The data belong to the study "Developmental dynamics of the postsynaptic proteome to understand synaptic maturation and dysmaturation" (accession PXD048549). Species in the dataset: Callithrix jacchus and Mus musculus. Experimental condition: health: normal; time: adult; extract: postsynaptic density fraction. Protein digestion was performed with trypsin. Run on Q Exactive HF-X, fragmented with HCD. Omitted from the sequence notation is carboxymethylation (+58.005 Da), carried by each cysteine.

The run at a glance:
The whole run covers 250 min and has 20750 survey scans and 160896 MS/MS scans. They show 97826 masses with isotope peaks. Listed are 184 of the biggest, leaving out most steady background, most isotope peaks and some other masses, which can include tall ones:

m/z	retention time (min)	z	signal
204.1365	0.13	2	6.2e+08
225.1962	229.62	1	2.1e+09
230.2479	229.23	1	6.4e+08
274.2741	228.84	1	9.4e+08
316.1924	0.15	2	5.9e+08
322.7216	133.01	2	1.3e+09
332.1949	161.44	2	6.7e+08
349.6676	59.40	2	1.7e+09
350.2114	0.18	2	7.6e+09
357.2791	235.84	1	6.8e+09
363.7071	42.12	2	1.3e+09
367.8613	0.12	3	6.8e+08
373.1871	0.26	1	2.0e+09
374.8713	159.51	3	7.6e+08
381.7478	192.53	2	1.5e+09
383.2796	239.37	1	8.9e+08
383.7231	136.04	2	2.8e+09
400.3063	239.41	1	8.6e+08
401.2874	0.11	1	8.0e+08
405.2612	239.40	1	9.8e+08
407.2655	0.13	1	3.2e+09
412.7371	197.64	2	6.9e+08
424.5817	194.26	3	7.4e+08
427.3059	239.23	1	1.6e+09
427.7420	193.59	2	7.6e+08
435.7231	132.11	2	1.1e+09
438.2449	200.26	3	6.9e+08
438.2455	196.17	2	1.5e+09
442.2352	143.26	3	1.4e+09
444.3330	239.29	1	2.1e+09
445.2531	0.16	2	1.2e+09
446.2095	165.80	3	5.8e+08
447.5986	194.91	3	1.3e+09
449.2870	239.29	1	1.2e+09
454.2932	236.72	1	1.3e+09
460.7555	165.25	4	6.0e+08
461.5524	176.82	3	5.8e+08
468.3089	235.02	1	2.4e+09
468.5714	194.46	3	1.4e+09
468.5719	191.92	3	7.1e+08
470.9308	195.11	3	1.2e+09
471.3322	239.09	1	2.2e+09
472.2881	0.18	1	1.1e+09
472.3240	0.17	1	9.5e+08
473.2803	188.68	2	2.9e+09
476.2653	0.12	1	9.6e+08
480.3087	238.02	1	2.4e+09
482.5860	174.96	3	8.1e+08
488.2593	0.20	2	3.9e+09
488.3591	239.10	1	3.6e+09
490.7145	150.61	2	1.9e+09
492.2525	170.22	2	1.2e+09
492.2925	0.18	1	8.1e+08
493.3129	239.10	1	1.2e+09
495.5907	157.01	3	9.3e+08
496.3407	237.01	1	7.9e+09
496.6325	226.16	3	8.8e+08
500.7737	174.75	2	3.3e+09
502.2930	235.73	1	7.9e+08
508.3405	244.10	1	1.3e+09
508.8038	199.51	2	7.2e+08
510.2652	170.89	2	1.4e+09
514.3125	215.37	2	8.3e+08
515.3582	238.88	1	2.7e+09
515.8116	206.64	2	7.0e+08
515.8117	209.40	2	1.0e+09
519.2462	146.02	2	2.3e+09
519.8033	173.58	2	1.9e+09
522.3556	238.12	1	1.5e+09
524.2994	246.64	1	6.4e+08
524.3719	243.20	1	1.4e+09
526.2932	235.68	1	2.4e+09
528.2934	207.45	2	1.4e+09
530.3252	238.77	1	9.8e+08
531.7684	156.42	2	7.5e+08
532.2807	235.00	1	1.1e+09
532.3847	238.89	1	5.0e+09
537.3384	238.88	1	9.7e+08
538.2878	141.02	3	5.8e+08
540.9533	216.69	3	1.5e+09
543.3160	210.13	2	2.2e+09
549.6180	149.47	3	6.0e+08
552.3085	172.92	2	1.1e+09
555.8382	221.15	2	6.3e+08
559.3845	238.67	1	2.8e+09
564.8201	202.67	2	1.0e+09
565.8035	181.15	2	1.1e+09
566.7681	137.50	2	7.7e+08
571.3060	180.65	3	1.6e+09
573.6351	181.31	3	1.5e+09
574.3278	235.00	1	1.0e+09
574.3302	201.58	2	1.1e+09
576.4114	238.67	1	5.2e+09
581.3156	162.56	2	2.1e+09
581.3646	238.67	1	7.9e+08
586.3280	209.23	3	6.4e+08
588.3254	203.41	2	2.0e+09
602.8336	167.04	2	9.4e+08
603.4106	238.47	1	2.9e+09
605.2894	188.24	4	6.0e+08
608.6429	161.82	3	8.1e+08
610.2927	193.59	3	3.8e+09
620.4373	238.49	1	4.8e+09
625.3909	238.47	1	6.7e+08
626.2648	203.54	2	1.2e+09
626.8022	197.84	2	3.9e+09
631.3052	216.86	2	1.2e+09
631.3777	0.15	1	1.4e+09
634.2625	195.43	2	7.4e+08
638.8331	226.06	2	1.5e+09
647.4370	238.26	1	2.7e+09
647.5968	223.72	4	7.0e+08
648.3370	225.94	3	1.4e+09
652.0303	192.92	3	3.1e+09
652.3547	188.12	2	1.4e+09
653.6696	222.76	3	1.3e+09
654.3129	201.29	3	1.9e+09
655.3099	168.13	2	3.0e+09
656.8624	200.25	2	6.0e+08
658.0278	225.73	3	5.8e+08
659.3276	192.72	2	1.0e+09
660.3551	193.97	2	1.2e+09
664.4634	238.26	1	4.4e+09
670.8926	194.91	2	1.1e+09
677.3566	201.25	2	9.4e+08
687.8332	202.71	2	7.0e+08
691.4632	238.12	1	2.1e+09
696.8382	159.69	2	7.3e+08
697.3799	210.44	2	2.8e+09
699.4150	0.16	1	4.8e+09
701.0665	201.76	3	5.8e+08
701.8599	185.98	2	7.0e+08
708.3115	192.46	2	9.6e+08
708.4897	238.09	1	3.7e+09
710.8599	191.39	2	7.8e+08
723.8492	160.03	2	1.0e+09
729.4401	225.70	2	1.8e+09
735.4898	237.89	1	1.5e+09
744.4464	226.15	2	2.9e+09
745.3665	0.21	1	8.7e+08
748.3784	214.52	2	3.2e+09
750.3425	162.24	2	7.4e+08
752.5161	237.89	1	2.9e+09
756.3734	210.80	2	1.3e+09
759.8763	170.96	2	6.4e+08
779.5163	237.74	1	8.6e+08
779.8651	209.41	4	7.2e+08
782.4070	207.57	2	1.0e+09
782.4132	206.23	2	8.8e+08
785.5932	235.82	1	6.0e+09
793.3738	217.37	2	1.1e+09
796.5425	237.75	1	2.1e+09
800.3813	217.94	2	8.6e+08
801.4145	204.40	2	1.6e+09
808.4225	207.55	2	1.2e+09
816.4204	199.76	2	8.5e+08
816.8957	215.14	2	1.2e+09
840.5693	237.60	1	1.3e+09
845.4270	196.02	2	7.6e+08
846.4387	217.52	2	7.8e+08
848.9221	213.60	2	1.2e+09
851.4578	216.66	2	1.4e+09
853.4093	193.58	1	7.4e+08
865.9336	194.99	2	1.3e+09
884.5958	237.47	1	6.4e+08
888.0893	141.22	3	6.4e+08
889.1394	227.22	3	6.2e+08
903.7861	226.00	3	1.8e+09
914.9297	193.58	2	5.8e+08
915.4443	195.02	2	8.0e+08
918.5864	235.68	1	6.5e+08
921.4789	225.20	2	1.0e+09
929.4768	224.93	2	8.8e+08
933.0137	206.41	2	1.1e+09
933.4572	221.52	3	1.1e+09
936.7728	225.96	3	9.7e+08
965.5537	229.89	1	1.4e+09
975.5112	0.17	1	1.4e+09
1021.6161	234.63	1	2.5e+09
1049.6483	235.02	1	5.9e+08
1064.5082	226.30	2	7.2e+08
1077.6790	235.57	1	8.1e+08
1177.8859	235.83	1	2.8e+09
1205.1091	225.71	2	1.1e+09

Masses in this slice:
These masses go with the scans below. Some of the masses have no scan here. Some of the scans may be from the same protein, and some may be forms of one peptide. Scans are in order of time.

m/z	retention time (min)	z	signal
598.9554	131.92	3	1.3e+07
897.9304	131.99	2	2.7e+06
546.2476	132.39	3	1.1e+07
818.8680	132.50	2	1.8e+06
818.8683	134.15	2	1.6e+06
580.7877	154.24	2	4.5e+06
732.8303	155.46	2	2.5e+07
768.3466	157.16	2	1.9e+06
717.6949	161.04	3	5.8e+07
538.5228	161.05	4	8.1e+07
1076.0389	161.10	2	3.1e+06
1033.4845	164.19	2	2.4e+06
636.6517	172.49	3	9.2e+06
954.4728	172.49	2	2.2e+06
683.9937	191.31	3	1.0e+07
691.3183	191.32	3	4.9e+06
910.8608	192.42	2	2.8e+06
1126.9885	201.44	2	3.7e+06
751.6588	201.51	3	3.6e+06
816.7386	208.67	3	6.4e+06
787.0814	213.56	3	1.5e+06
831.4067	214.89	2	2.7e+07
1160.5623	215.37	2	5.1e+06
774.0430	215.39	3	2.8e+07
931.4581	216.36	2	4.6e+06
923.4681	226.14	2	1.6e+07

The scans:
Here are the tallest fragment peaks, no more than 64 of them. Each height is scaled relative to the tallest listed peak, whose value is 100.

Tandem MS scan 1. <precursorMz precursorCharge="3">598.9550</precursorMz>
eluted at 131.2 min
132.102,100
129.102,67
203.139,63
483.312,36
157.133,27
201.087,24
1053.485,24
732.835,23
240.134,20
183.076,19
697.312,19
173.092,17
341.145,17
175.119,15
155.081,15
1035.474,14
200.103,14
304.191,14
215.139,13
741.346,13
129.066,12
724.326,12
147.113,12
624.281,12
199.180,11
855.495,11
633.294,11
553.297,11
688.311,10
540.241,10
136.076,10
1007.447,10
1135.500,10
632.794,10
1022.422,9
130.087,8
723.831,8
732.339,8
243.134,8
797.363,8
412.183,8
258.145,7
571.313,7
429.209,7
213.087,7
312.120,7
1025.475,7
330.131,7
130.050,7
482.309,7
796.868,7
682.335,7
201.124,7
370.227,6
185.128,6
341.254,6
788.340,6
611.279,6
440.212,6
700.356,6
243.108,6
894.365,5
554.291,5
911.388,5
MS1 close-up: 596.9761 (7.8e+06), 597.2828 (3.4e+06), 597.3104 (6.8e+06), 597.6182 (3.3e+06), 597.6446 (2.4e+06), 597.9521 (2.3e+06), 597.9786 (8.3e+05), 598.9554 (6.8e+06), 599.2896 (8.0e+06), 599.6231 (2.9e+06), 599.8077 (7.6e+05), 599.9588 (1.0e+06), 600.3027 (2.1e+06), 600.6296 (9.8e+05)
Candidate sequences: {"EAEKLESEHPDQAQAI": 0.99}
Annotation: y1 at 132.102 | a2 at 173.092 | b2-H2O at 183.076 | y2-H2O at 185.128 | QA internal at 200.103 | b2 at 201.087 | y2 at 203.139 | PD internal at 213.087 | LE-CO internal at 215.139 | EK-H2O internal at 240.134 | LE internal at 243.134 | EK internal at 258.145 | b3-H2O at 312.120 | b3 at 330.131 | PDQ internal at 341.145 | PDQA internal at 412.183 | y8++ at 440.212 | PDQAQ internal at 540.241 | b5-H2O at 553.297 | b5-NH3 at 554.291 | b5 at 571.313 | PDQAQA internal at 611.279 | b11-H2O++ at 624.281 | b11++ at 633.294 | b6-H2O at 682.335 | b12-H2O++ at 688.311 | b12++ at 697.312 | b6 at 700.356 | b13-H2O++ at 723.831 | b13-NH3++ at 724.326 | b13++ at 732.835 | b14-NH3++ at 788.340 | b14++ at 796.868 | b14++ M+1 at 797.363 | b9-H2O at 1035.474 | b9 at 1053.485

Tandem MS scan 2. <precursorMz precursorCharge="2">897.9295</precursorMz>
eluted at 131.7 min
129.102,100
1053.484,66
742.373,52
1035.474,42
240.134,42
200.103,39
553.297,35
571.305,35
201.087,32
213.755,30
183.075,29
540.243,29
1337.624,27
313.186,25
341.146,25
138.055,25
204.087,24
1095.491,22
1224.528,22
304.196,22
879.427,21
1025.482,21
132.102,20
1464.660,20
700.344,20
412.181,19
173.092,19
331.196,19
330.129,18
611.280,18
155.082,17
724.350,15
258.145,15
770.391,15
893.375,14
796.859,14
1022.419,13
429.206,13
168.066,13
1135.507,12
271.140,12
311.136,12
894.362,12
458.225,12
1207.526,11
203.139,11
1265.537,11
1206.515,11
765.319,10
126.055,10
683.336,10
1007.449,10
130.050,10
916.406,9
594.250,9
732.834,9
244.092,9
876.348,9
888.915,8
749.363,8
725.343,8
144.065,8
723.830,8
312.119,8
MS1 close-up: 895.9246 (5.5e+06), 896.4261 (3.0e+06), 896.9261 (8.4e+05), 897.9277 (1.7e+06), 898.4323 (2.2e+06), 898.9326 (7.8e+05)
Same neutral mass as scan 1, at another charge. The peaks in common include that scan's b3, b5, b6, b9, b13++, b14++, y1 and y2.
Candidate sequences: {"EAEKLESEHPDQAQAI": 0.99}
Annotation: y1 at 132.102 | a2 at 173.092 | b2-H2O at 183.075 | QA internal at 200.103 | b2 at 201.087 | y2 at 203.139 | EK-H2O internal at 240.134 | DQ internal at 244.092 | EK internal at 258.145 | AQA internal at 271.140 | b3-H2O at 312.119 | y3-H2O at 313.186 | b3 at 330.129 | y3 at 331.196 | PDQ internal at 341.146 | PDQA internal at 412.181 | b4 at 458.225 | PDQAQ internal at 540.243 | b5-H2O at 553.297 | b5 at 571.305 | PDQAQA internal at 611.280 | b6 at 700.344 | b13-H2O++ at 723.830 | y7-H2O at 724.350 | y7-NH3 at 725.343 | b13++ at 732.834 | y7 at 742.373 | b14++ at 796.859 | y8 at 879.427 | parent-H2O++ at 888.915 | a9 at 1025.482 | b9-H2O at 1035.474 | b9 at 1053.484 | y10 at 1095.491 | y11-NH3 at 1207.526 | y11 at 1224.528 | y12 at 1337.624 | b13 at 1464.660

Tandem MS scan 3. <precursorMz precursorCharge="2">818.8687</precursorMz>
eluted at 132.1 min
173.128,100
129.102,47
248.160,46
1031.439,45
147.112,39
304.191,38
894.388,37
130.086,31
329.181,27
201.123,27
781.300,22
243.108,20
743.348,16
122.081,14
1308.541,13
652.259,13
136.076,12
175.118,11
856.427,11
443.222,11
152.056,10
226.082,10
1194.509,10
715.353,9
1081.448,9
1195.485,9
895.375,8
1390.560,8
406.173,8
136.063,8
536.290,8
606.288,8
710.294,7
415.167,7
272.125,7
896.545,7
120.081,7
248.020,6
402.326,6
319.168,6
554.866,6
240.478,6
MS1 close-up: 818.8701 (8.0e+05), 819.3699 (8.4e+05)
Candidate sequences: {"SIQNYHLECNETK": 0.99}
Annotation: y1-H2O at 129.102 | y1-NH3 at 130.086 | immonium Y at 136.076 | y1 at 147.112 | a2 at 173.128 | b2 at 201.123 | QN internal at 243.108 | y2 at 248.160 | b3 at 329.181 | QNY internal at 406.173 | b4 at 443.222 | b5 at 606.288 | y5 at 652.259 | y11-NH3++ at 710.294 | a6 at 715.353 | b6 at 743.348 | y6 at 781.300 | b7 at 856.427 | y7 at 894.388 | y8 at 1031.439 | y9 at 1194.509 | y10 at 1308.541

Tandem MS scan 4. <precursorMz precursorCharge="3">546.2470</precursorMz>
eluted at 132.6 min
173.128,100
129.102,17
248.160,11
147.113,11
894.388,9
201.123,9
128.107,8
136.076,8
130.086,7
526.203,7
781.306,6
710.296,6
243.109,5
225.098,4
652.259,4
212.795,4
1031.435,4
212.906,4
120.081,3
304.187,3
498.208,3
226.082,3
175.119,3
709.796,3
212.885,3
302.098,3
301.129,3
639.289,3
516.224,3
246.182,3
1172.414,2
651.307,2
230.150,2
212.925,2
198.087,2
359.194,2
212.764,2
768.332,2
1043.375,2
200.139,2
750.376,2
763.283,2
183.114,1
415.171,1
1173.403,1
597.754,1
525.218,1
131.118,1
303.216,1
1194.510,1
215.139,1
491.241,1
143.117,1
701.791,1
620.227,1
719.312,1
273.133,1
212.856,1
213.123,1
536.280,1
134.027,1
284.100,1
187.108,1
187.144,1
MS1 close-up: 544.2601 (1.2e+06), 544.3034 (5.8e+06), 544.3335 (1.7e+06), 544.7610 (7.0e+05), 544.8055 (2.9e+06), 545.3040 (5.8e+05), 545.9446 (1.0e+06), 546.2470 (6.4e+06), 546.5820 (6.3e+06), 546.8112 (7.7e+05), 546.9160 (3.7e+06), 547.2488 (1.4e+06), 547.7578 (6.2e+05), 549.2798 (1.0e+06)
Same neutral mass as scan 3, in a different charge state. Shared peaks include scan 3's b2, y1, y2, y5, y6, y7, y8 and y9.
Candidate sequences: {"SIQNYHLECNETK": 0.99}
Annotation: y1-H2O at 129.102 | y1-NH3 at 130.086 | immonium Y at 136.076 | y1 at 147.113 | a2 at 173.128 | b2-H2O at 183.114 | b2 at 201.123 | y2-H2O at 230.150 | QN internal at 243.109 | y2 at 248.160 | YH-CO internal at 273.133 | YH internal at 301.129 | y3-H2O at 359.194 | NYH internal at 415.171 | y4 at 491.241 | y8++ at 516.224 | y9++ at 597.754 | y5 at 652.259 | y11-H2O++ at 709.796 | y11-NH3++ at 710.296 | y6-H2O at 763.283 | y6 at 781.306 | y7 at 894.388 | y8 at 1031.435 | y9 at 1194.510

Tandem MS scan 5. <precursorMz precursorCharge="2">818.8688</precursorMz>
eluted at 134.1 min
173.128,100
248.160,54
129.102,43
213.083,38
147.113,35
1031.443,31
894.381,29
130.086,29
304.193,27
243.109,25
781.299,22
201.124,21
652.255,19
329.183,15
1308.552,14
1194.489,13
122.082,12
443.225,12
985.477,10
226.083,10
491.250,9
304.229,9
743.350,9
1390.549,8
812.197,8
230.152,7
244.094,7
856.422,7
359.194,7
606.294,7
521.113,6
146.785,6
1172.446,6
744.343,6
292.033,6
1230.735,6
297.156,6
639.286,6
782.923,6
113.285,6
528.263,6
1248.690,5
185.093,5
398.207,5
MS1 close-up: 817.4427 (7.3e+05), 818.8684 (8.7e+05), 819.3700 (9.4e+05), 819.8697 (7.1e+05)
Same precursor as scan 3, but 2 min later. The peaks in common include scan 3's y1, y2, y5, y6, y7, y8, y9 and y10.
Candidate sequences: {"SIQNYHLECNETK": 0.99}
Annotation: y1-H2O at 129.102 | y1-NH3 at 130.086 | y1 at 147.113 | a2 at 173.128 | b2 at 201.124 | NE-H2O internal at 226.083 | y2-H2O at 230.152 | QN internal at 243.109 | NE internal at 244.094 | y2 at 248.160 | b3 at 329.183 | y3-H2O at 359.194 | b4 at 443.225 | y4 at 491.250 | b5 at 606.294 | y5 at 652.255 | b6 at 743.350 | y6 at 781.299 | b7 at 856.422 | y7 at 894.381 | b8 at 985.477 | y8 at 1031.443 | y9 at 1194.489 | y10 at 1308.552

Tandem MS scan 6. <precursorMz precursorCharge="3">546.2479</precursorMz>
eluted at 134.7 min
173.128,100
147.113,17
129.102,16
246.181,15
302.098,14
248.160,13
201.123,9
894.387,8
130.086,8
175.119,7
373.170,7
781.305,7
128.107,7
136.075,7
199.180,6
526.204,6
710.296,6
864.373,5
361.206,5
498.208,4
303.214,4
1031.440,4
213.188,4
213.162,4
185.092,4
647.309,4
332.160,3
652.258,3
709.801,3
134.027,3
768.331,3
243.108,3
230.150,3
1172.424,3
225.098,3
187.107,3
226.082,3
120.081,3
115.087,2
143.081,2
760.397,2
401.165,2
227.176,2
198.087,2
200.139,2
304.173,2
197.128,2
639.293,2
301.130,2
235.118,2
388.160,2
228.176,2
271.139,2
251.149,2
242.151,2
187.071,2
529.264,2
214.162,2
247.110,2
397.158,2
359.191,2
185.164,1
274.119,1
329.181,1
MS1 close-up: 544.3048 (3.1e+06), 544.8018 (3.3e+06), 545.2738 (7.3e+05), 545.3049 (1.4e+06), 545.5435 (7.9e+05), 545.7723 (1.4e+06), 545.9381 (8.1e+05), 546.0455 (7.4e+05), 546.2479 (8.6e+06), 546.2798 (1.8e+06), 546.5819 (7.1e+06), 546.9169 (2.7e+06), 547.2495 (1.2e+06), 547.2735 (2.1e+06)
Same neutral mass as scan 3, in a different charge state, but 3 min later. Recurring here: that scan's b2, b3, y1, y2, y5, y6, y7 and y8.
Candidate sequences: {"SIQNYHLECNETK": 0.99}
Annotation: y1-H2O at 129.102 | y1-NH3 at 130.086 | immonium Y at 136.075 | y1 at 147.113 | a2 at 173.128 | b2 at 201.123 | y2-H2O at 230.150 | IQ internal at 242.151 | QN internal at 243.108 | y2 at 248.160 | HL internal at 251.149 | YH internal at 301.130 | b3 at 329.181 | y3-H2O at 359.191 | y5 at 652.258 | y11-H2O++ at 709.801 | y11-NH3++ at 710.296 | y6 at 781.305 | y7 at 894.387 | y8 at 1031.440

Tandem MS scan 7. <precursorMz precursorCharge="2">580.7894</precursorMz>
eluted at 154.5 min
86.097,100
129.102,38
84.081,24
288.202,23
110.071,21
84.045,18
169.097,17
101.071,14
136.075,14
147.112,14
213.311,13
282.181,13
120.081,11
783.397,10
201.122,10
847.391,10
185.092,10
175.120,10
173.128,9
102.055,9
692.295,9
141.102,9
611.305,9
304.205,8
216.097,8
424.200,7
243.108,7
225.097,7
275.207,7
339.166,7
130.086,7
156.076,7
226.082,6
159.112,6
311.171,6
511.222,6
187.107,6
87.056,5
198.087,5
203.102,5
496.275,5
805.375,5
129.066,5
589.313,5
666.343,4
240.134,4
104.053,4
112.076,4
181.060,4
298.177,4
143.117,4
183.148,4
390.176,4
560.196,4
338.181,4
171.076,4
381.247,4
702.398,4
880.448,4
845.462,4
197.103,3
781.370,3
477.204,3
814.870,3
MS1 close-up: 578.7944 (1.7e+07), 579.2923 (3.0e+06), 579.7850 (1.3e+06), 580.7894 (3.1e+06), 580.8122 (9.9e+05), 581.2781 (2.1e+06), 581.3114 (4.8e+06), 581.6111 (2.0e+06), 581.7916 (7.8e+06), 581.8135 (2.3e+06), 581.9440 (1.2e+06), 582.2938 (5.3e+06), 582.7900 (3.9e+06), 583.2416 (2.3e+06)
Candidate sequences: {"QNLLSQSHAY": 0.80}
Annotation: immonium Q-NH3 at 84.045 | immonium L/I at 86.097 | immonium N at 87.056 | a1 at 101.071 | immonium H at 110.071 | immonium Y at 136.075 | b2-H2O at 225.097 | b2-NH3 at 226.082 | b2 at 243.108 | b3-H2O at 338.181 | b3-NH3 at 339.166 | y3 at 390.176 | y4 at 477.204 | b6-H2O at 666.343 | y6 at 692.295 | y7 at 805.375

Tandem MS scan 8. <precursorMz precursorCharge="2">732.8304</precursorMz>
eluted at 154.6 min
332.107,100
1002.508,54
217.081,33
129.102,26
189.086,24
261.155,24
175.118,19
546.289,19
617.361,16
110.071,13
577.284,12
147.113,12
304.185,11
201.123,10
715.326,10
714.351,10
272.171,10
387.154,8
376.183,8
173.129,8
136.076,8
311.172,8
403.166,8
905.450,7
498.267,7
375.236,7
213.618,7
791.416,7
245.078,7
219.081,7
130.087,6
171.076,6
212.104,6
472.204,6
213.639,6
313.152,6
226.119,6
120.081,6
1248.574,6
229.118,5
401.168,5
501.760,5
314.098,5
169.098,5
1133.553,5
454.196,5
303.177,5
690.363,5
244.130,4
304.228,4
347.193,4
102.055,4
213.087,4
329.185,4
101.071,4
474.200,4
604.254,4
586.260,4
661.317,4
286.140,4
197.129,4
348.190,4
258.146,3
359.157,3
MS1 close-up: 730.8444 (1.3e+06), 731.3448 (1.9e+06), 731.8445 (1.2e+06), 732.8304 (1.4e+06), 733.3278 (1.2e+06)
Candidate sequences: {"SEDMPNTLTEAEK": 0.99}
Annotation: immonium E at 102.055 | y1-H2O at 129.102 | y1-NH3 at 130.087 | y1 at 147.113 | a2 at 189.086 | PN internal at 212.104 | b2 at 217.081 | ED internal at 245.078 | y2-H2O at 258.146 | PNT internal at 313.152 | b3-H2O at 314.098 | y3-H2O at 329.185 | b3 at 332.107 | y3 at 347.193 | y9++ at 501.760 | y5 at 577.284 | y6 at 690.363 | y7 at 791.416 | y8 at 905.450 | y9 at 1002.508 | y10 at 1133.553 | y11 at 1248.574

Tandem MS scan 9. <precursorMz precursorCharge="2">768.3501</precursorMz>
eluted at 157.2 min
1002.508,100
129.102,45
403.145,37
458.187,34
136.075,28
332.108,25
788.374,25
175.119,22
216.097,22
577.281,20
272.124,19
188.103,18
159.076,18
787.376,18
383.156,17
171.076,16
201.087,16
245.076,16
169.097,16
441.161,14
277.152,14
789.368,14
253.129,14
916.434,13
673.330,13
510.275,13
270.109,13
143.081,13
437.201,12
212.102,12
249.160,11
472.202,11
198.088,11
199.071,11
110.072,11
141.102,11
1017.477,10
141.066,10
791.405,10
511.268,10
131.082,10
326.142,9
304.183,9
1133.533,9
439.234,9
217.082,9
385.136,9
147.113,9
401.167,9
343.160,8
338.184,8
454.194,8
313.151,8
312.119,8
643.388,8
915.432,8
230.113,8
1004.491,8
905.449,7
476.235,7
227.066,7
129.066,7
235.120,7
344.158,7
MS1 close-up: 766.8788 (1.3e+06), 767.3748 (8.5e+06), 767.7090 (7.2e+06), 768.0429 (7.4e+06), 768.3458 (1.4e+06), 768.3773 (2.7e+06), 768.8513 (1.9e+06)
Compared with scan 8, the neutral mass is about 71.04 Da heavier. Shared peaks include scan 8's y1, y5, y7, y8, y9 and y10. Moved by the same mass: that scan's b3 to 403.145 (b4 here).
Candidate sequences: {"ASEDMPNTLTEAEK": 0.99}
Annotation: y1-H2O at 129.102 | a2 at 131.082 | b2-H2O at 141.066 | y1 at 147.113 | b2 at 159.076 | b3-H2O at 270.109 | PNT internal at 313.151 | SED internal at 332.108 | b4-H2O at 385.136 | b4 at 403.145 | y4 at 476.235 | y5 at 577.281 | y6-NH3 at 673.330 | y7 at 791.405 | y8 at 905.449 | y9 at 1002.508 | y10 at 1133.533

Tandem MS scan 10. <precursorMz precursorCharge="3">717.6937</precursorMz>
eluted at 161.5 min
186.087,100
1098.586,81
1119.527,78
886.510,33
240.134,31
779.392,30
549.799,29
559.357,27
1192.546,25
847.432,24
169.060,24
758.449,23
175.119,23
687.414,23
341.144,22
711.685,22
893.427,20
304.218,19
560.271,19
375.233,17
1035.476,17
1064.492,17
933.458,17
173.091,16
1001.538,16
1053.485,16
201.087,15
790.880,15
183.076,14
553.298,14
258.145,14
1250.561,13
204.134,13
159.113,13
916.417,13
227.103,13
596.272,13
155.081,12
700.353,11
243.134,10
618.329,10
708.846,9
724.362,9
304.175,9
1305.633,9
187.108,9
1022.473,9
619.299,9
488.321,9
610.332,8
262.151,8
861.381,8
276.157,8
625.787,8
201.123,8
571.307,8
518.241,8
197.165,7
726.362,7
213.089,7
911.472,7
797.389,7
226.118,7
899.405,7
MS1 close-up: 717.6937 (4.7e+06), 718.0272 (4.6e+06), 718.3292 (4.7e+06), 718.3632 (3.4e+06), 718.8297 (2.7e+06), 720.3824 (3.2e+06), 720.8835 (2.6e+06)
Against scan 2, the neutral mass is about 356.21 Da heavier. Recurring here: that scan's b2, b5, b6 and b9. Moved by the same mass: that scan's y1 to 488.321 (y4 here), y2 to 559.357 (y5 here), y3 to 687.414 (y6 here), y7 to 1098.586 (y10 here).
Candidate sequences: {"EAEKLESEHPDQAQAILSR": 0.99}
Annotation: a2 at 173.091 | y1 at 175.119 | b2-H2O at 183.076 | b2 at 201.087 | LS internal at 201.123 | PD internal at 213.089 | EK-H2O internal at 240.134 | LE internal at 243.134 | EK internal at 258.145 | y2 at 262.151 | PDQ internal at 341.144 | y3 at 375.233 | y4 at 488.321 | b9-H2O++ at 518.241 | y10++ at 549.799 | b5-H2O at 553.298 | y5 at 559.357 | b5 at 571.307 | y11++ at 618.329 | y6 at 687.414 | b6 at 700.353 | parent-H2O+++ at 711.685 | y13++ at 726.362 | y7 at 758.449 | y14++ at 790.880 | y15++ at 847.432 | y8 at 886.510 | b8-NH3 at 899.405 | y16++ at 911.472 | b8 at 916.417 | y9 at 1001.538 | b9-H2O at 1035.476 | b9 at 1053.485 | y10 at 1098.586
Apparently also in the isolation window: KIQMSNLMNQAR (2+, m/z 717.37): y5 at 619.299 | y8 at 933.458 | y9 at 1064.492 | y11 at 1305.633

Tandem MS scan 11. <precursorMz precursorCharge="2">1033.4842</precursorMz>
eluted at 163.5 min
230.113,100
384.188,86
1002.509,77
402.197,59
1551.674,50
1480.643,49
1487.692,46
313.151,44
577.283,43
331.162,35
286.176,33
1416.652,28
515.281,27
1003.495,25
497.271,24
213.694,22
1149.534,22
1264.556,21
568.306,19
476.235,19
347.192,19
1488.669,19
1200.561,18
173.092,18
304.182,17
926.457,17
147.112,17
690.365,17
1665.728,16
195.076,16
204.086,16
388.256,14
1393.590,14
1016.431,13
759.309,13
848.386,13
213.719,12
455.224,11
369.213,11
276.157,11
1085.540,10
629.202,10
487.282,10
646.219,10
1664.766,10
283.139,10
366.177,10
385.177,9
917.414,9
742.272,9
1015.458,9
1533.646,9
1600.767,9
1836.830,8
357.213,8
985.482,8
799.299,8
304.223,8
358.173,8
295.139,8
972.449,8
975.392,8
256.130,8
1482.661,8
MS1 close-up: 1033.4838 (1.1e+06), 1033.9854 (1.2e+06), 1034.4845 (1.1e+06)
Against scan 9, the neutral mass is about 530.27 Da heavier. Shared peaks include scan 9's y1, y4, y5 and y9.
Candidate sequences: {"TQTAIASEDM[+15.9949]PNTLTEAEK": 0.99}
Annotation: y1 at 147.112 | TA internal at 173.092 | b2 at 230.113 | y2 at 276.157 | TAI internal at 286.176 | b3-H2O at 313.151 | b3 at 331.162 | y3 at 347.192 | TAIA internal at 357.213 | b4-H2O at 384.188 | b4-NH3 at 385.177 | b4 at 402.197 | y4 at 476.235 | b5-H2O at 497.271 | b5 at 515.281 | b6-H2O at 568.306 | y5 at 577.283 | y6 at 690.365 | b9 at 917.414 | y9-NH3 at 985.482 | y9 at 1002.509 | y10-CH4SO at 1085.540 | y10 at 1149.534 | y11 at 1264.556 | y12 at 1393.590 | y13-CH4SO at 1416.652 | y13 at 1480.643 | y14-H2O at 1533.646 | y14 at 1551.674 | y15-CH4SO at 1600.767 | y15 at 1664.766 | y17 at 1836.830

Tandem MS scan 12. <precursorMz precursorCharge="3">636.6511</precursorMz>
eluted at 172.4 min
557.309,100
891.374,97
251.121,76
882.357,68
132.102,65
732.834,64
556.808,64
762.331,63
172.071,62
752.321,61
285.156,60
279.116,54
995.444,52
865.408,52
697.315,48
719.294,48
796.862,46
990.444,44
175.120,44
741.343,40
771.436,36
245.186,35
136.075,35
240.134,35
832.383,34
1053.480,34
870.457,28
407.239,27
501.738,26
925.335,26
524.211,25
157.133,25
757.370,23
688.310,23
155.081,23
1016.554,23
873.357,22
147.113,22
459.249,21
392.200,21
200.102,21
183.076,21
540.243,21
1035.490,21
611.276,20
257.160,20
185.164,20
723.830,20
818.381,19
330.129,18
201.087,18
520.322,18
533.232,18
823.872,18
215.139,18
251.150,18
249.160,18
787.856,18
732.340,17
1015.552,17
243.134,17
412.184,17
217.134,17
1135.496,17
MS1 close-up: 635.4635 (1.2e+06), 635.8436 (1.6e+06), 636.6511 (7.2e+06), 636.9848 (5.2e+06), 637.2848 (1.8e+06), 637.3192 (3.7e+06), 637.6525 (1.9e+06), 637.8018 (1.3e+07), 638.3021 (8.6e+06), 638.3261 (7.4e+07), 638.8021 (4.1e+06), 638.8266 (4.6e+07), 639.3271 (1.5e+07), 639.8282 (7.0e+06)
Compared with scan 2, the neutral mass is about 113.09 Da heavier. Shared peaks include scan 2's b2, b3, b9, b13++, b14++ and y1.
Candidate sequences: {"EAEKLESEHPDQAQAIL": 0.99}
Annotation: y1 at 132.102 | b2-H2O at 183.076 | b2 at 201.087 | y2 at 245.186 | b3 at 330.129 | PDQA internal at 412.184 | PDQAQ internal at 540.243 | PDQAQA internal at 611.276 | b12-H2O++ at 688.310 | b12++ at 697.315 | b13-H2O++ at 723.830 | b13++ at 732.834 | b14-H2O++ at 787.856 | b14++ at 796.862 | b15-NH3++ at 823.872 | b15++ at 832.383 | b9 at 1053.480

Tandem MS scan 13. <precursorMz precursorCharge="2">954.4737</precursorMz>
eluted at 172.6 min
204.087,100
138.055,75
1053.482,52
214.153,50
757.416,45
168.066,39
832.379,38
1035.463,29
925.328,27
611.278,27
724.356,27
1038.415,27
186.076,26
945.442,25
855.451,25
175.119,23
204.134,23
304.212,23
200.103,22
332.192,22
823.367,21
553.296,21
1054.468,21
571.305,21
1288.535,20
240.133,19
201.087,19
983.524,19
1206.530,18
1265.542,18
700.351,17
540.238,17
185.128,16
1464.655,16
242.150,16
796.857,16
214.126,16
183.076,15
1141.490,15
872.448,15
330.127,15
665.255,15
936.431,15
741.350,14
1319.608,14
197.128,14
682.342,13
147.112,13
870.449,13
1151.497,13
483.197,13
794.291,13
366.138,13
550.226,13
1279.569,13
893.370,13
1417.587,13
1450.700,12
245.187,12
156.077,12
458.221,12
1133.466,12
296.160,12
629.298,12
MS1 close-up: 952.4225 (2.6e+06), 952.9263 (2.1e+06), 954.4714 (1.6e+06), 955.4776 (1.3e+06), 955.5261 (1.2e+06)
Same neutral mass as scan 12, at another charge and at about the same time. Recurring here: scan 12's b2, b3, b9, b14++, b15++ and y2.
Candidate sequences: {"EAEKLESEHPDQAQAIL": 0.99}
Annotation: b2-H2O at 183.076 | b2 at 201.087 | y2 at 245.187 | b3 at 330.127 | b4 at 458.221 | PDQAQ internal at 540.238 | b5-H2O at 553.296 | b5 at 571.305 | PDQAQA internal at 611.278 | b6-H2O at 682.342 | b6 at 700.351 | b14++ at 796.857 | b15-H2O++ at 823.367 | b15++ at 832.379 | y8 at 855.451 | b9-H2O at 1035.463 | b9 at 1053.482 | b11 at 1265.542 | y12-H2O at 1319.608 | y13 at 1450.700 | b13 at 1464.655

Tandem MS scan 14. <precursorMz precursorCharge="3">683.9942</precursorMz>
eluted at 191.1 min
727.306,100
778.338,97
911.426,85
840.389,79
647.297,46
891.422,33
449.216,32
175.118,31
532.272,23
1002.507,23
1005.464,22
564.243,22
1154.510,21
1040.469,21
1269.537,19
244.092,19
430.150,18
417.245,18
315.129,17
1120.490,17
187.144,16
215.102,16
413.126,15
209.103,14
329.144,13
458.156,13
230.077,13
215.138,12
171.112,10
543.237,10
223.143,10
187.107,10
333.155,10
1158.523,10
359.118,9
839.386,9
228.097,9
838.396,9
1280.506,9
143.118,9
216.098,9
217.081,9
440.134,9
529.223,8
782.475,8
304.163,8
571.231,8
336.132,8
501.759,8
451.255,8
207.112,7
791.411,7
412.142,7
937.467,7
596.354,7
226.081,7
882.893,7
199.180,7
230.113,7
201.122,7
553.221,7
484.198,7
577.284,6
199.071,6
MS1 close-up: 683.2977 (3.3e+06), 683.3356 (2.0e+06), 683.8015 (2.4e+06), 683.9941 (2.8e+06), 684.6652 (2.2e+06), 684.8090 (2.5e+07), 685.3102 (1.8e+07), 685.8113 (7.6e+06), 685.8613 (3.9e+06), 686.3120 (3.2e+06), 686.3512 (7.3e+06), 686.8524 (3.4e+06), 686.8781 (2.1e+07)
Relative to scan 11, this peptide measures about 15.99 Da lighter. Shared peaks include that scan's b2, y5 and y9.
Candidate sequences: {"TQTAIASEDMPNTLTEAEK": 0.60}
Annotation: b2 at 230.113 | y9++ at 501.759 | y5 at 577.284 | y7 at 791.411 | y9 at 1002.507
Apparently also in the isolation window: GSTDNLMDDIER (2+, m/z 683.30): y1 at 175.118 | y2 at 304.163 | y3 at 417.245 | y4 at 532.272 | y5 at 647.297 | y6 at 778.338 | y7 at 891.422 | y8 at 1005.464 | y9 at 1120.490

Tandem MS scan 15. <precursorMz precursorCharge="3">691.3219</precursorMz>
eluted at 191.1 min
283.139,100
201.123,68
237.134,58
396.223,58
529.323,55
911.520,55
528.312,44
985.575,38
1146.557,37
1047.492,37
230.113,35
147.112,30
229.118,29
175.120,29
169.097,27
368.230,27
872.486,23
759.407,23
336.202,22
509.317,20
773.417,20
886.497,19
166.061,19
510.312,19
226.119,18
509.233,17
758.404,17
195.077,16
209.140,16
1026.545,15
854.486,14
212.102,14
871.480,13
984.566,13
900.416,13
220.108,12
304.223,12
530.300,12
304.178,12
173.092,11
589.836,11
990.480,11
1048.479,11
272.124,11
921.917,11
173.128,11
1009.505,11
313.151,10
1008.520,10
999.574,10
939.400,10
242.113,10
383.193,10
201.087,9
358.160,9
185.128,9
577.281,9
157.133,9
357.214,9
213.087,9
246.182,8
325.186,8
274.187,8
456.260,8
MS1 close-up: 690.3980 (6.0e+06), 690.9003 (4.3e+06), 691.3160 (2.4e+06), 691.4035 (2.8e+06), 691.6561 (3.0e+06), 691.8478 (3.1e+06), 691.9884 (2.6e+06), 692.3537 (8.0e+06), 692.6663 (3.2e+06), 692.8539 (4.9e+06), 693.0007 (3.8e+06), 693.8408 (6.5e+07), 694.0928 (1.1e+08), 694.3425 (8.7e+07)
Candidate sequences: {"TQTAIASEDMPNTLTEAEK with a sodium ion in place of a proton (+21.982 Da) (unlocalised)": 0.35}
Annotation: y1 at 147.112 | b2-H2O at 212.102 | b2-NH3 at 213.087 | b2 at 230.113 | b3-H2O at 313.151 | y5 at 577.281 | y17++ at 921.917 | b9 at 939.400

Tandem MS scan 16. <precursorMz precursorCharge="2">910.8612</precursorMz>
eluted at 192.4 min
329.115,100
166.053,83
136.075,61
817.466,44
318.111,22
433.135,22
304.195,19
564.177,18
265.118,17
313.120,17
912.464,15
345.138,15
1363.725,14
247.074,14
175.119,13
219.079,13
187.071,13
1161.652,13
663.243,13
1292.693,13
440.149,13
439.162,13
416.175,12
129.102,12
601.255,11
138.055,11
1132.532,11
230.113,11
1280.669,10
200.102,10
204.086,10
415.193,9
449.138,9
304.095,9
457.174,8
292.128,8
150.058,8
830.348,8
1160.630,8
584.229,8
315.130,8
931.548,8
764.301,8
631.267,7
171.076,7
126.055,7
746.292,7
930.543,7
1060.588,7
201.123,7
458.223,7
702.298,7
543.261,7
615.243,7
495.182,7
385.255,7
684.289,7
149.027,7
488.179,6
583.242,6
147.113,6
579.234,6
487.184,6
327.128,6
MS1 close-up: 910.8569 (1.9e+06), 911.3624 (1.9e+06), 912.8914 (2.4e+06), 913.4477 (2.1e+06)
Candidate sequences: {"DMGEMVTQGQTDAQYM[+15.9949]": 0.99}
Annotation: immonium Y at 136.075 | y1 at 166.053 | GE internal at 187.071 | AQ internal at 200.102 | VT internal at 201.123 | a2 at 219.079 | TQ internal at 230.113 | b2 at 247.074 | y2-CH4SO at 265.118 | QY internal at 292.128 | b3 at 304.095 | DAQ internal at 315.130 | MGE internal at 318.111 | QTD-H2O internal at 327.128 | y2 at 329.115 | QTD internal at 345.138 | TQGQ internal at 415.193 | QTDA internal at 416.175 | b4 at 433.135 | y3-H2O at 439.162 | y3-NH3 at 440.149 | y3 at 457.174 | b5 at 564.177 | b6 at 663.243

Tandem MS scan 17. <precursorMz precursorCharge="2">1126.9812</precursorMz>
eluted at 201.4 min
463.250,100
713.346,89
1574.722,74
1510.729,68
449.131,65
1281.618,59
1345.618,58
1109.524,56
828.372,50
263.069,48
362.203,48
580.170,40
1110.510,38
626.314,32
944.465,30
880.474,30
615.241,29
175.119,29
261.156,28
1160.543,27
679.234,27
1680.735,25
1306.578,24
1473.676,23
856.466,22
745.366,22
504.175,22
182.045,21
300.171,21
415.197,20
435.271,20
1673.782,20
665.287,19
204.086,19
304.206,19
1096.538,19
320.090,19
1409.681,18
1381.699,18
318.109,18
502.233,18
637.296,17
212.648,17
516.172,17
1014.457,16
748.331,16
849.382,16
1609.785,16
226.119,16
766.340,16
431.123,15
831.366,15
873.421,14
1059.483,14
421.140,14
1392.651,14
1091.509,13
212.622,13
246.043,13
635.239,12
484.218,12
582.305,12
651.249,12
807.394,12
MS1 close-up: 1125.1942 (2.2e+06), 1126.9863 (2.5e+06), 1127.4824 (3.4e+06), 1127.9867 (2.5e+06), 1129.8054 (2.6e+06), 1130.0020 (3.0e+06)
Candidate sequences: {"DM[+15.9949]GEMVTQGQTDAQYM[+15.9949]FLR": 0.99}
Annotation: y1 at 175.119 | b2 at 263.069 | GEM internal at 318.109 | b3 at 320.090 | a4 at 421.140 | b4-H2O at 431.123 | y3 at 435.271 | b4 at 449.131 | b5-CH4SO at 516.172 | b5 at 580.170 | y4 at 582.305 | b6-CH4SO at 615.241 | a6 at 651.249 | b6 at 679.234 | y5 at 745.366 | y6 at 873.421 | y7 at 944.465 | y8 at 1059.483 | y9-CH4SO at 1096.538 | y9 at 1160.543 | y11-CH4SO at 1281.618 | y11 at 1345.618 | y12-CH4SO at 1409.681 | y12 at 1473.676 | y13-CH4SO at 1510.729 | y13 at 1574.722 | y14-CH4SO at 1609.785 | y14 at 1673.782

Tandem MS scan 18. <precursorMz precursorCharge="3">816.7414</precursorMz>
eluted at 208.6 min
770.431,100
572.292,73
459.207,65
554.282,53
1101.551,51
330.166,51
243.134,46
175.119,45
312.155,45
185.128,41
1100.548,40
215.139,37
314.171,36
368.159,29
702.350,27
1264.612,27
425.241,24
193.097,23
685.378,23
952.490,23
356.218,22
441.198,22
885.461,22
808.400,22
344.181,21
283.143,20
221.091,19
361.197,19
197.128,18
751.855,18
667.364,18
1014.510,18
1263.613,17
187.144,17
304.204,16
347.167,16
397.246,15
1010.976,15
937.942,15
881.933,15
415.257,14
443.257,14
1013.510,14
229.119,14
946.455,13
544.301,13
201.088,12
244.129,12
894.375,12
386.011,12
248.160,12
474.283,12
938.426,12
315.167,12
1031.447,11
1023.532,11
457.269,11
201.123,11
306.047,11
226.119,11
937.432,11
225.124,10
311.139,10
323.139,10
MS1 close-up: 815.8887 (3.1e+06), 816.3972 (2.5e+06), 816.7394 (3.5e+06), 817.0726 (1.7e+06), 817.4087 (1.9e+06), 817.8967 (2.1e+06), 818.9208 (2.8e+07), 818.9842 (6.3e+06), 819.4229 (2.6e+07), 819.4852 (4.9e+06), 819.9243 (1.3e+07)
Candidate sequences: {"KDALLSALSIQNYHLECNETK": 0.90}
Annotation: b2-H2O at 226.119 | b2 at 244.129 | y2 at 248.160 | b3 at 315.167 | y17++ at 1010.976 | y8 at 1031.447

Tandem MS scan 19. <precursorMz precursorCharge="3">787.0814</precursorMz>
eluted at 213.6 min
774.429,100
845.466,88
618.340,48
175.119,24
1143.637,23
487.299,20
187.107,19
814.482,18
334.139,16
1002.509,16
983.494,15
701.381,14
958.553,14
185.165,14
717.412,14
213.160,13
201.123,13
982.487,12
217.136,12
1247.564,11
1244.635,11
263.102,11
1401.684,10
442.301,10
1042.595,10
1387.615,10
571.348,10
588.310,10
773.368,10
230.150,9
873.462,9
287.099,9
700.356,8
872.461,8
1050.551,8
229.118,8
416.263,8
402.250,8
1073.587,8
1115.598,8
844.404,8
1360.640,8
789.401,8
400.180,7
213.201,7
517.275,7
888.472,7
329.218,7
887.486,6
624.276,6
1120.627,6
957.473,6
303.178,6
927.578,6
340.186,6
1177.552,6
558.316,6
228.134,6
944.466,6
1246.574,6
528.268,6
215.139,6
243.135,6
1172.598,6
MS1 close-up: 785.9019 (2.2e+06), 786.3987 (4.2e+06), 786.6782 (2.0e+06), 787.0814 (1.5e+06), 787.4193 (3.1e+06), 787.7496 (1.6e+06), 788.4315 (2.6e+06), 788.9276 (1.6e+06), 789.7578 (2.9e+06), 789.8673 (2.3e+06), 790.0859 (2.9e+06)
Candidate sequences: {"TKVIESTQDLGNDLAGVMALQR": 0.99}
Annotation: y1 at 175.119 | VI-CO internal at 185.165 | DL-CO internal at 201.123 | VI internal at 213.160 | IE-CO internal at 215.139 | AGV internal at 228.134 | DL internal at 229.118 | b2 at 230.150 | IE internal at 243.135 | GND internal at 287.099 | y2 at 303.178 | b3 at 329.218 | DLGN internal at 400.180 | y3 at 416.263 | b4 at 442.301 | y4 at 487.299 | b5 at 571.348 | y5 at 618.340 | y6 at 717.412 | y7 at 774.429 | y8 at 845.466 | b8 at 887.486 | y9 at 958.553 | b9 at 1002.509 | y10 at 1073.587 | b10 at 1115.598 | y12 at 1244.635 | b13 at 1401.684

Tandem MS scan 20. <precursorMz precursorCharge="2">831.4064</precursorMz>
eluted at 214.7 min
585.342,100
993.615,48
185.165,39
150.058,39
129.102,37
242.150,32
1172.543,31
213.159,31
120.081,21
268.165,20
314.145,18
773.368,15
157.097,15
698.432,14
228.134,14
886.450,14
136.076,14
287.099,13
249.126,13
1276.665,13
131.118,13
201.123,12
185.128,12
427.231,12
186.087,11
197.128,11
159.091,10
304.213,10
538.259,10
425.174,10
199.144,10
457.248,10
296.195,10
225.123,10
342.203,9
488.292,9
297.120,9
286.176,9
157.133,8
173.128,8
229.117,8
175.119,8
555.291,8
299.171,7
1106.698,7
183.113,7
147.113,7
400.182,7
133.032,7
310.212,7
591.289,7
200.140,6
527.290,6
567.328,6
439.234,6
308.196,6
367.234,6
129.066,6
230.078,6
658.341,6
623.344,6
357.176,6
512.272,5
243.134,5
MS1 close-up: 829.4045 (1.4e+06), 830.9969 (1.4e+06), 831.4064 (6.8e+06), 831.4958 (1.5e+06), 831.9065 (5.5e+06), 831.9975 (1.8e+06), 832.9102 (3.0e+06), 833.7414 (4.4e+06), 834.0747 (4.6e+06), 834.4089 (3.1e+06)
Candidate sequences: {"VIESTQDLGNDLAGVM": 0.99}
Annotation: y1 at 150.058 | a2 at 185.165 | b2 at 213.159 | AGV internal at 228.134 | LAG internal at 242.150 | y2 at 249.126 | GND internal at 287.099 | b3 at 342.203 | QDL internal at 357.176 | DLGN internal at 400.182 | b5-H2O at 512.272 | b6 at 658.341 | b7 at 773.368 | b8 at 886.450 | b11 at 1172.543

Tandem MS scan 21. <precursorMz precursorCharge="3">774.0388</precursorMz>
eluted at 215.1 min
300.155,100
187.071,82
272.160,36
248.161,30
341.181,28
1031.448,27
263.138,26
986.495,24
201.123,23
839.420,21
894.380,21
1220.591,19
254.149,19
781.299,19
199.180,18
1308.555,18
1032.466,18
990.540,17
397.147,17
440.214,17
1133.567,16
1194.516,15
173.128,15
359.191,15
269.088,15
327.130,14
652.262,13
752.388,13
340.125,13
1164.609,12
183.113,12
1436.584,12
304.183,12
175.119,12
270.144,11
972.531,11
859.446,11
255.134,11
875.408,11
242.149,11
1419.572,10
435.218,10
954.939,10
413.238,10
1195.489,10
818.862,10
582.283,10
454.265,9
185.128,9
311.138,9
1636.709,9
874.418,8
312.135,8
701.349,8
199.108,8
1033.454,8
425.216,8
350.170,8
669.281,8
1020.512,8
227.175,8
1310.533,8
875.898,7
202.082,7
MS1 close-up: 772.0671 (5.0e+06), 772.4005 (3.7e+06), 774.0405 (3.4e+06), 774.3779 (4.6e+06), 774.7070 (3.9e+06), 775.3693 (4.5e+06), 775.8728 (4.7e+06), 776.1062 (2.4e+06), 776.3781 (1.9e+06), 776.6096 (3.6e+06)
Compared with scan 5, the neutral mass is about 683.37 Da heavier. The peaks in common include that scan's y2, y5, y6, y7, y8, y9 and y10.
Candidate sequences: {"DALLSALSIQNYHLECNETK": 0.90}
Annotation: LS-CO internal at 173.128 | LS-H2O internal at 183.113 | AL internal at 185.128 | b2 at 187.071 | LL-CO internal at 199.180 | LS internal at 201.123 | LL internal at 227.175 | IQ internal at 242.149 | y2 at 248.161 | a3 at 272.160 | b3 at 300.155 | y3-H2O at 359.191 | b4 at 413.238 | y5 at 652.262 | y6 at 781.299 | y13++ at 818.862 | y14++ at 875.408 | y7 at 894.380 | y8 at 1031.448 | y9 at 1194.516 | y10 at 1308.555 | y11-NH3 at 1419.572 | y11 at 1436.584 | y13 at 1636.709

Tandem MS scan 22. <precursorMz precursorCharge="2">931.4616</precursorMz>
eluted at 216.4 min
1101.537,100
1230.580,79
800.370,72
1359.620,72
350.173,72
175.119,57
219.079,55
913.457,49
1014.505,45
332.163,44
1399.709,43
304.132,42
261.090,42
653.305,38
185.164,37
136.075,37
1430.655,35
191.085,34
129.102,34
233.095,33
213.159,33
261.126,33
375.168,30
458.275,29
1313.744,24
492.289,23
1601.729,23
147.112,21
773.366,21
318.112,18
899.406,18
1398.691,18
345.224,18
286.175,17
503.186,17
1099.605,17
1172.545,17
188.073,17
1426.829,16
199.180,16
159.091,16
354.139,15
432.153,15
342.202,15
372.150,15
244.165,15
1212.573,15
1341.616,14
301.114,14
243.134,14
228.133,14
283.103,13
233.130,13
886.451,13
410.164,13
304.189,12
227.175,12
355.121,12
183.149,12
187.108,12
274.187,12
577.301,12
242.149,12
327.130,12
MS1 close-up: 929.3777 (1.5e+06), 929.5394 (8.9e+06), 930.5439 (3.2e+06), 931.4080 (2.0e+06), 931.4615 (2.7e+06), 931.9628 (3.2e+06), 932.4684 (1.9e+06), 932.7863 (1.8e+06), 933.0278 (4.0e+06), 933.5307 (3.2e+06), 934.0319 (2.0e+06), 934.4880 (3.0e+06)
Against scan 20, the neutral mass is about 200.11 Da heavier. The peaks in common include that scan's b2, b3, b7, b8 and b11. Moved by the same mass: that scan's y1 to 350.173 (y3 here).
Candidate sequences: {"VIESTQDLGNDLAGVM[+15.9949]AL": 0.90}
Annotation: a2 at 185.164 | b2 at 213.159 | y3-CH4SO at 286.175 | y3-H2O at 332.163 | b3 at 342.202 | y3 at 350.173 | y6 at 577.301 | b7 at 773.366 | b8 at 886.451 | b11 at 1172.545

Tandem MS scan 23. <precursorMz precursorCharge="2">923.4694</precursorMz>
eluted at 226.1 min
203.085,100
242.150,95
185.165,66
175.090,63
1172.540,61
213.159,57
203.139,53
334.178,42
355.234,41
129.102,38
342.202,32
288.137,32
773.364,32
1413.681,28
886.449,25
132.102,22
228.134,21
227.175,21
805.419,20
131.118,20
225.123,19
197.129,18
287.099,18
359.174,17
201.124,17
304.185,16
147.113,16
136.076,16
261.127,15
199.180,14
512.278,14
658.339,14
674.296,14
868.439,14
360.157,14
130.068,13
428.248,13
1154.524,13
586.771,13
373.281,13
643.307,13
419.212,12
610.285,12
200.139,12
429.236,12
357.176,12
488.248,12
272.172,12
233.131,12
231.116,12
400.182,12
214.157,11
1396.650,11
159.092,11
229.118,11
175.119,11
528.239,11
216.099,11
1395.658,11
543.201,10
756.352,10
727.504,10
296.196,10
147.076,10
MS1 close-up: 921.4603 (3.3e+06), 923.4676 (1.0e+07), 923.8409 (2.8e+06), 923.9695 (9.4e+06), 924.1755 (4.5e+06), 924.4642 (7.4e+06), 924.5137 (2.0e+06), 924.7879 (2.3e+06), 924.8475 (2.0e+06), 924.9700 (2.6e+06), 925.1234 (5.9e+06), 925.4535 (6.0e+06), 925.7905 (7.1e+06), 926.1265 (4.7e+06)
Against scan 22, this peptide measures about 15.98 Da lighter. The peaks in common include that scan's b2, b3, b7, b8 and b11.
Candidate sequences: {"VIESTQDLGNDLAGVMAL": 0.99}
Annotation: y1 at 132.102 | a2 at 185.165 | y2 at 203.139 | b2 at 213.159 | AGV internal at 228.134 | LAG internal at 242.150 | GND internal at 287.099 | GVM internal at 288.137 | y3 at 334.178 | b3 at 342.202 | QDL internal at 357.176 | AGVM internal at 359.174 | DLGN internal at 400.182 | b4 at 429.236 | b6 at 658.339 | b7 at 773.364 | b8-H2O at 868.439 | b8 at 886.449 | b11-H2O at 1154.524 | b11 at 1172.540 | b14-NH3 at 1396.650 | b14 at 1413.681

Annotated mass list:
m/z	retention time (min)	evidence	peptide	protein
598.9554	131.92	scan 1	EAEKLESEHPDQAQAI	SPTBN1
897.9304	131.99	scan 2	EAEKLESEHPDQAQAI	SPTBN1
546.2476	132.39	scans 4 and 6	SIQNYHLECNETK	SPTBN1
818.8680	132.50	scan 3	SIQNYHLECNETK	SPTBN1
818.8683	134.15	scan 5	SIQNYHLECNETK	SPTBN1
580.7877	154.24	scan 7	QNLLSQSHAY (uncertain)	SPTBN1, if the peptide is right
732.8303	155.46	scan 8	SEDMPNTLTEAEK	SPTBN1
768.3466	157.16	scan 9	ASEDMPNTLTEAEK	SPTBN1
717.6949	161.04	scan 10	EAEKLESEHPDQAQAILSR	SPTBN1
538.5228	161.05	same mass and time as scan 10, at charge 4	EAEKLESEHPDQAQAILSR	SPTBN1
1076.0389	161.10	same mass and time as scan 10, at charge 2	EAEKLESEHPDQAQAILSR	SPTBN1
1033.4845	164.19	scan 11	TQTAIASEDM[+15.9949]PNTLTEAEK	SPTBN1
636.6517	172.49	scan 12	EAEKLESEHPDQAQAIL	SPTBN1
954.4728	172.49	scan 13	EAEKLESEHPDQAQAIL	SPTBN1
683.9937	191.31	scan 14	TQTAIASEDMPNTLTEAEK (uncertain)	SPTBN1, if the peptide is right
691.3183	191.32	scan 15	TQTAIASEDMPNTLTEAEK plus a sodium ion in place of a proton (+21.982 Da), site not determined (only a guess)	SPTBN1, if the peptide is right
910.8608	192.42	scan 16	DMGEMVTQGQTDAQYM[+15.9949]	SPTBN1
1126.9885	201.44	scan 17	DM[+15.9949]GEMVTQGQTDAQYM[+15.9949]FLR	SPTBN1
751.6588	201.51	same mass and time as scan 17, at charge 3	DM[+15.9949]GEMVTQGQTDAQYM[+15.9949]FLR	SPTBN1
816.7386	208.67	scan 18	KDALLSALSIQNYHLECNETK	SPTBN1
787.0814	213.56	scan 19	TKVIESTQDLGNDLAGVMALQR	SPTBN1
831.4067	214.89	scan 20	VIESTQDLGNDLAGVM	SPTBN1
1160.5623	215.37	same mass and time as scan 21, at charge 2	DALLSALSIQNYHLECNETK	SPTBN1
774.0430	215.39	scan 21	DALLSALSIQNYHLECNETK	SPTBN1
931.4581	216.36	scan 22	VIESTQDLGNDLAGVM[+15.9949]AL	SPTBN1
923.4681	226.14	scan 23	VIESTQDLGNDLAGVMAL	SPTBN1

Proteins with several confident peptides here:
- Scans 1, 2, 3, 4, 5, 6, 8, 9, 10, 11, 12, 13, 16, 17, 18, 19, 20, 21, 22 and 23: 14 peptides of Spectrin beta chain (SPTBN1, U3CSG0). These scans cover residues 948-968, 975-996, 1018-1036, 1081-1099 and 1123-1141 of its 2364 residues. Scans 7, 14 and 15 may belong here too.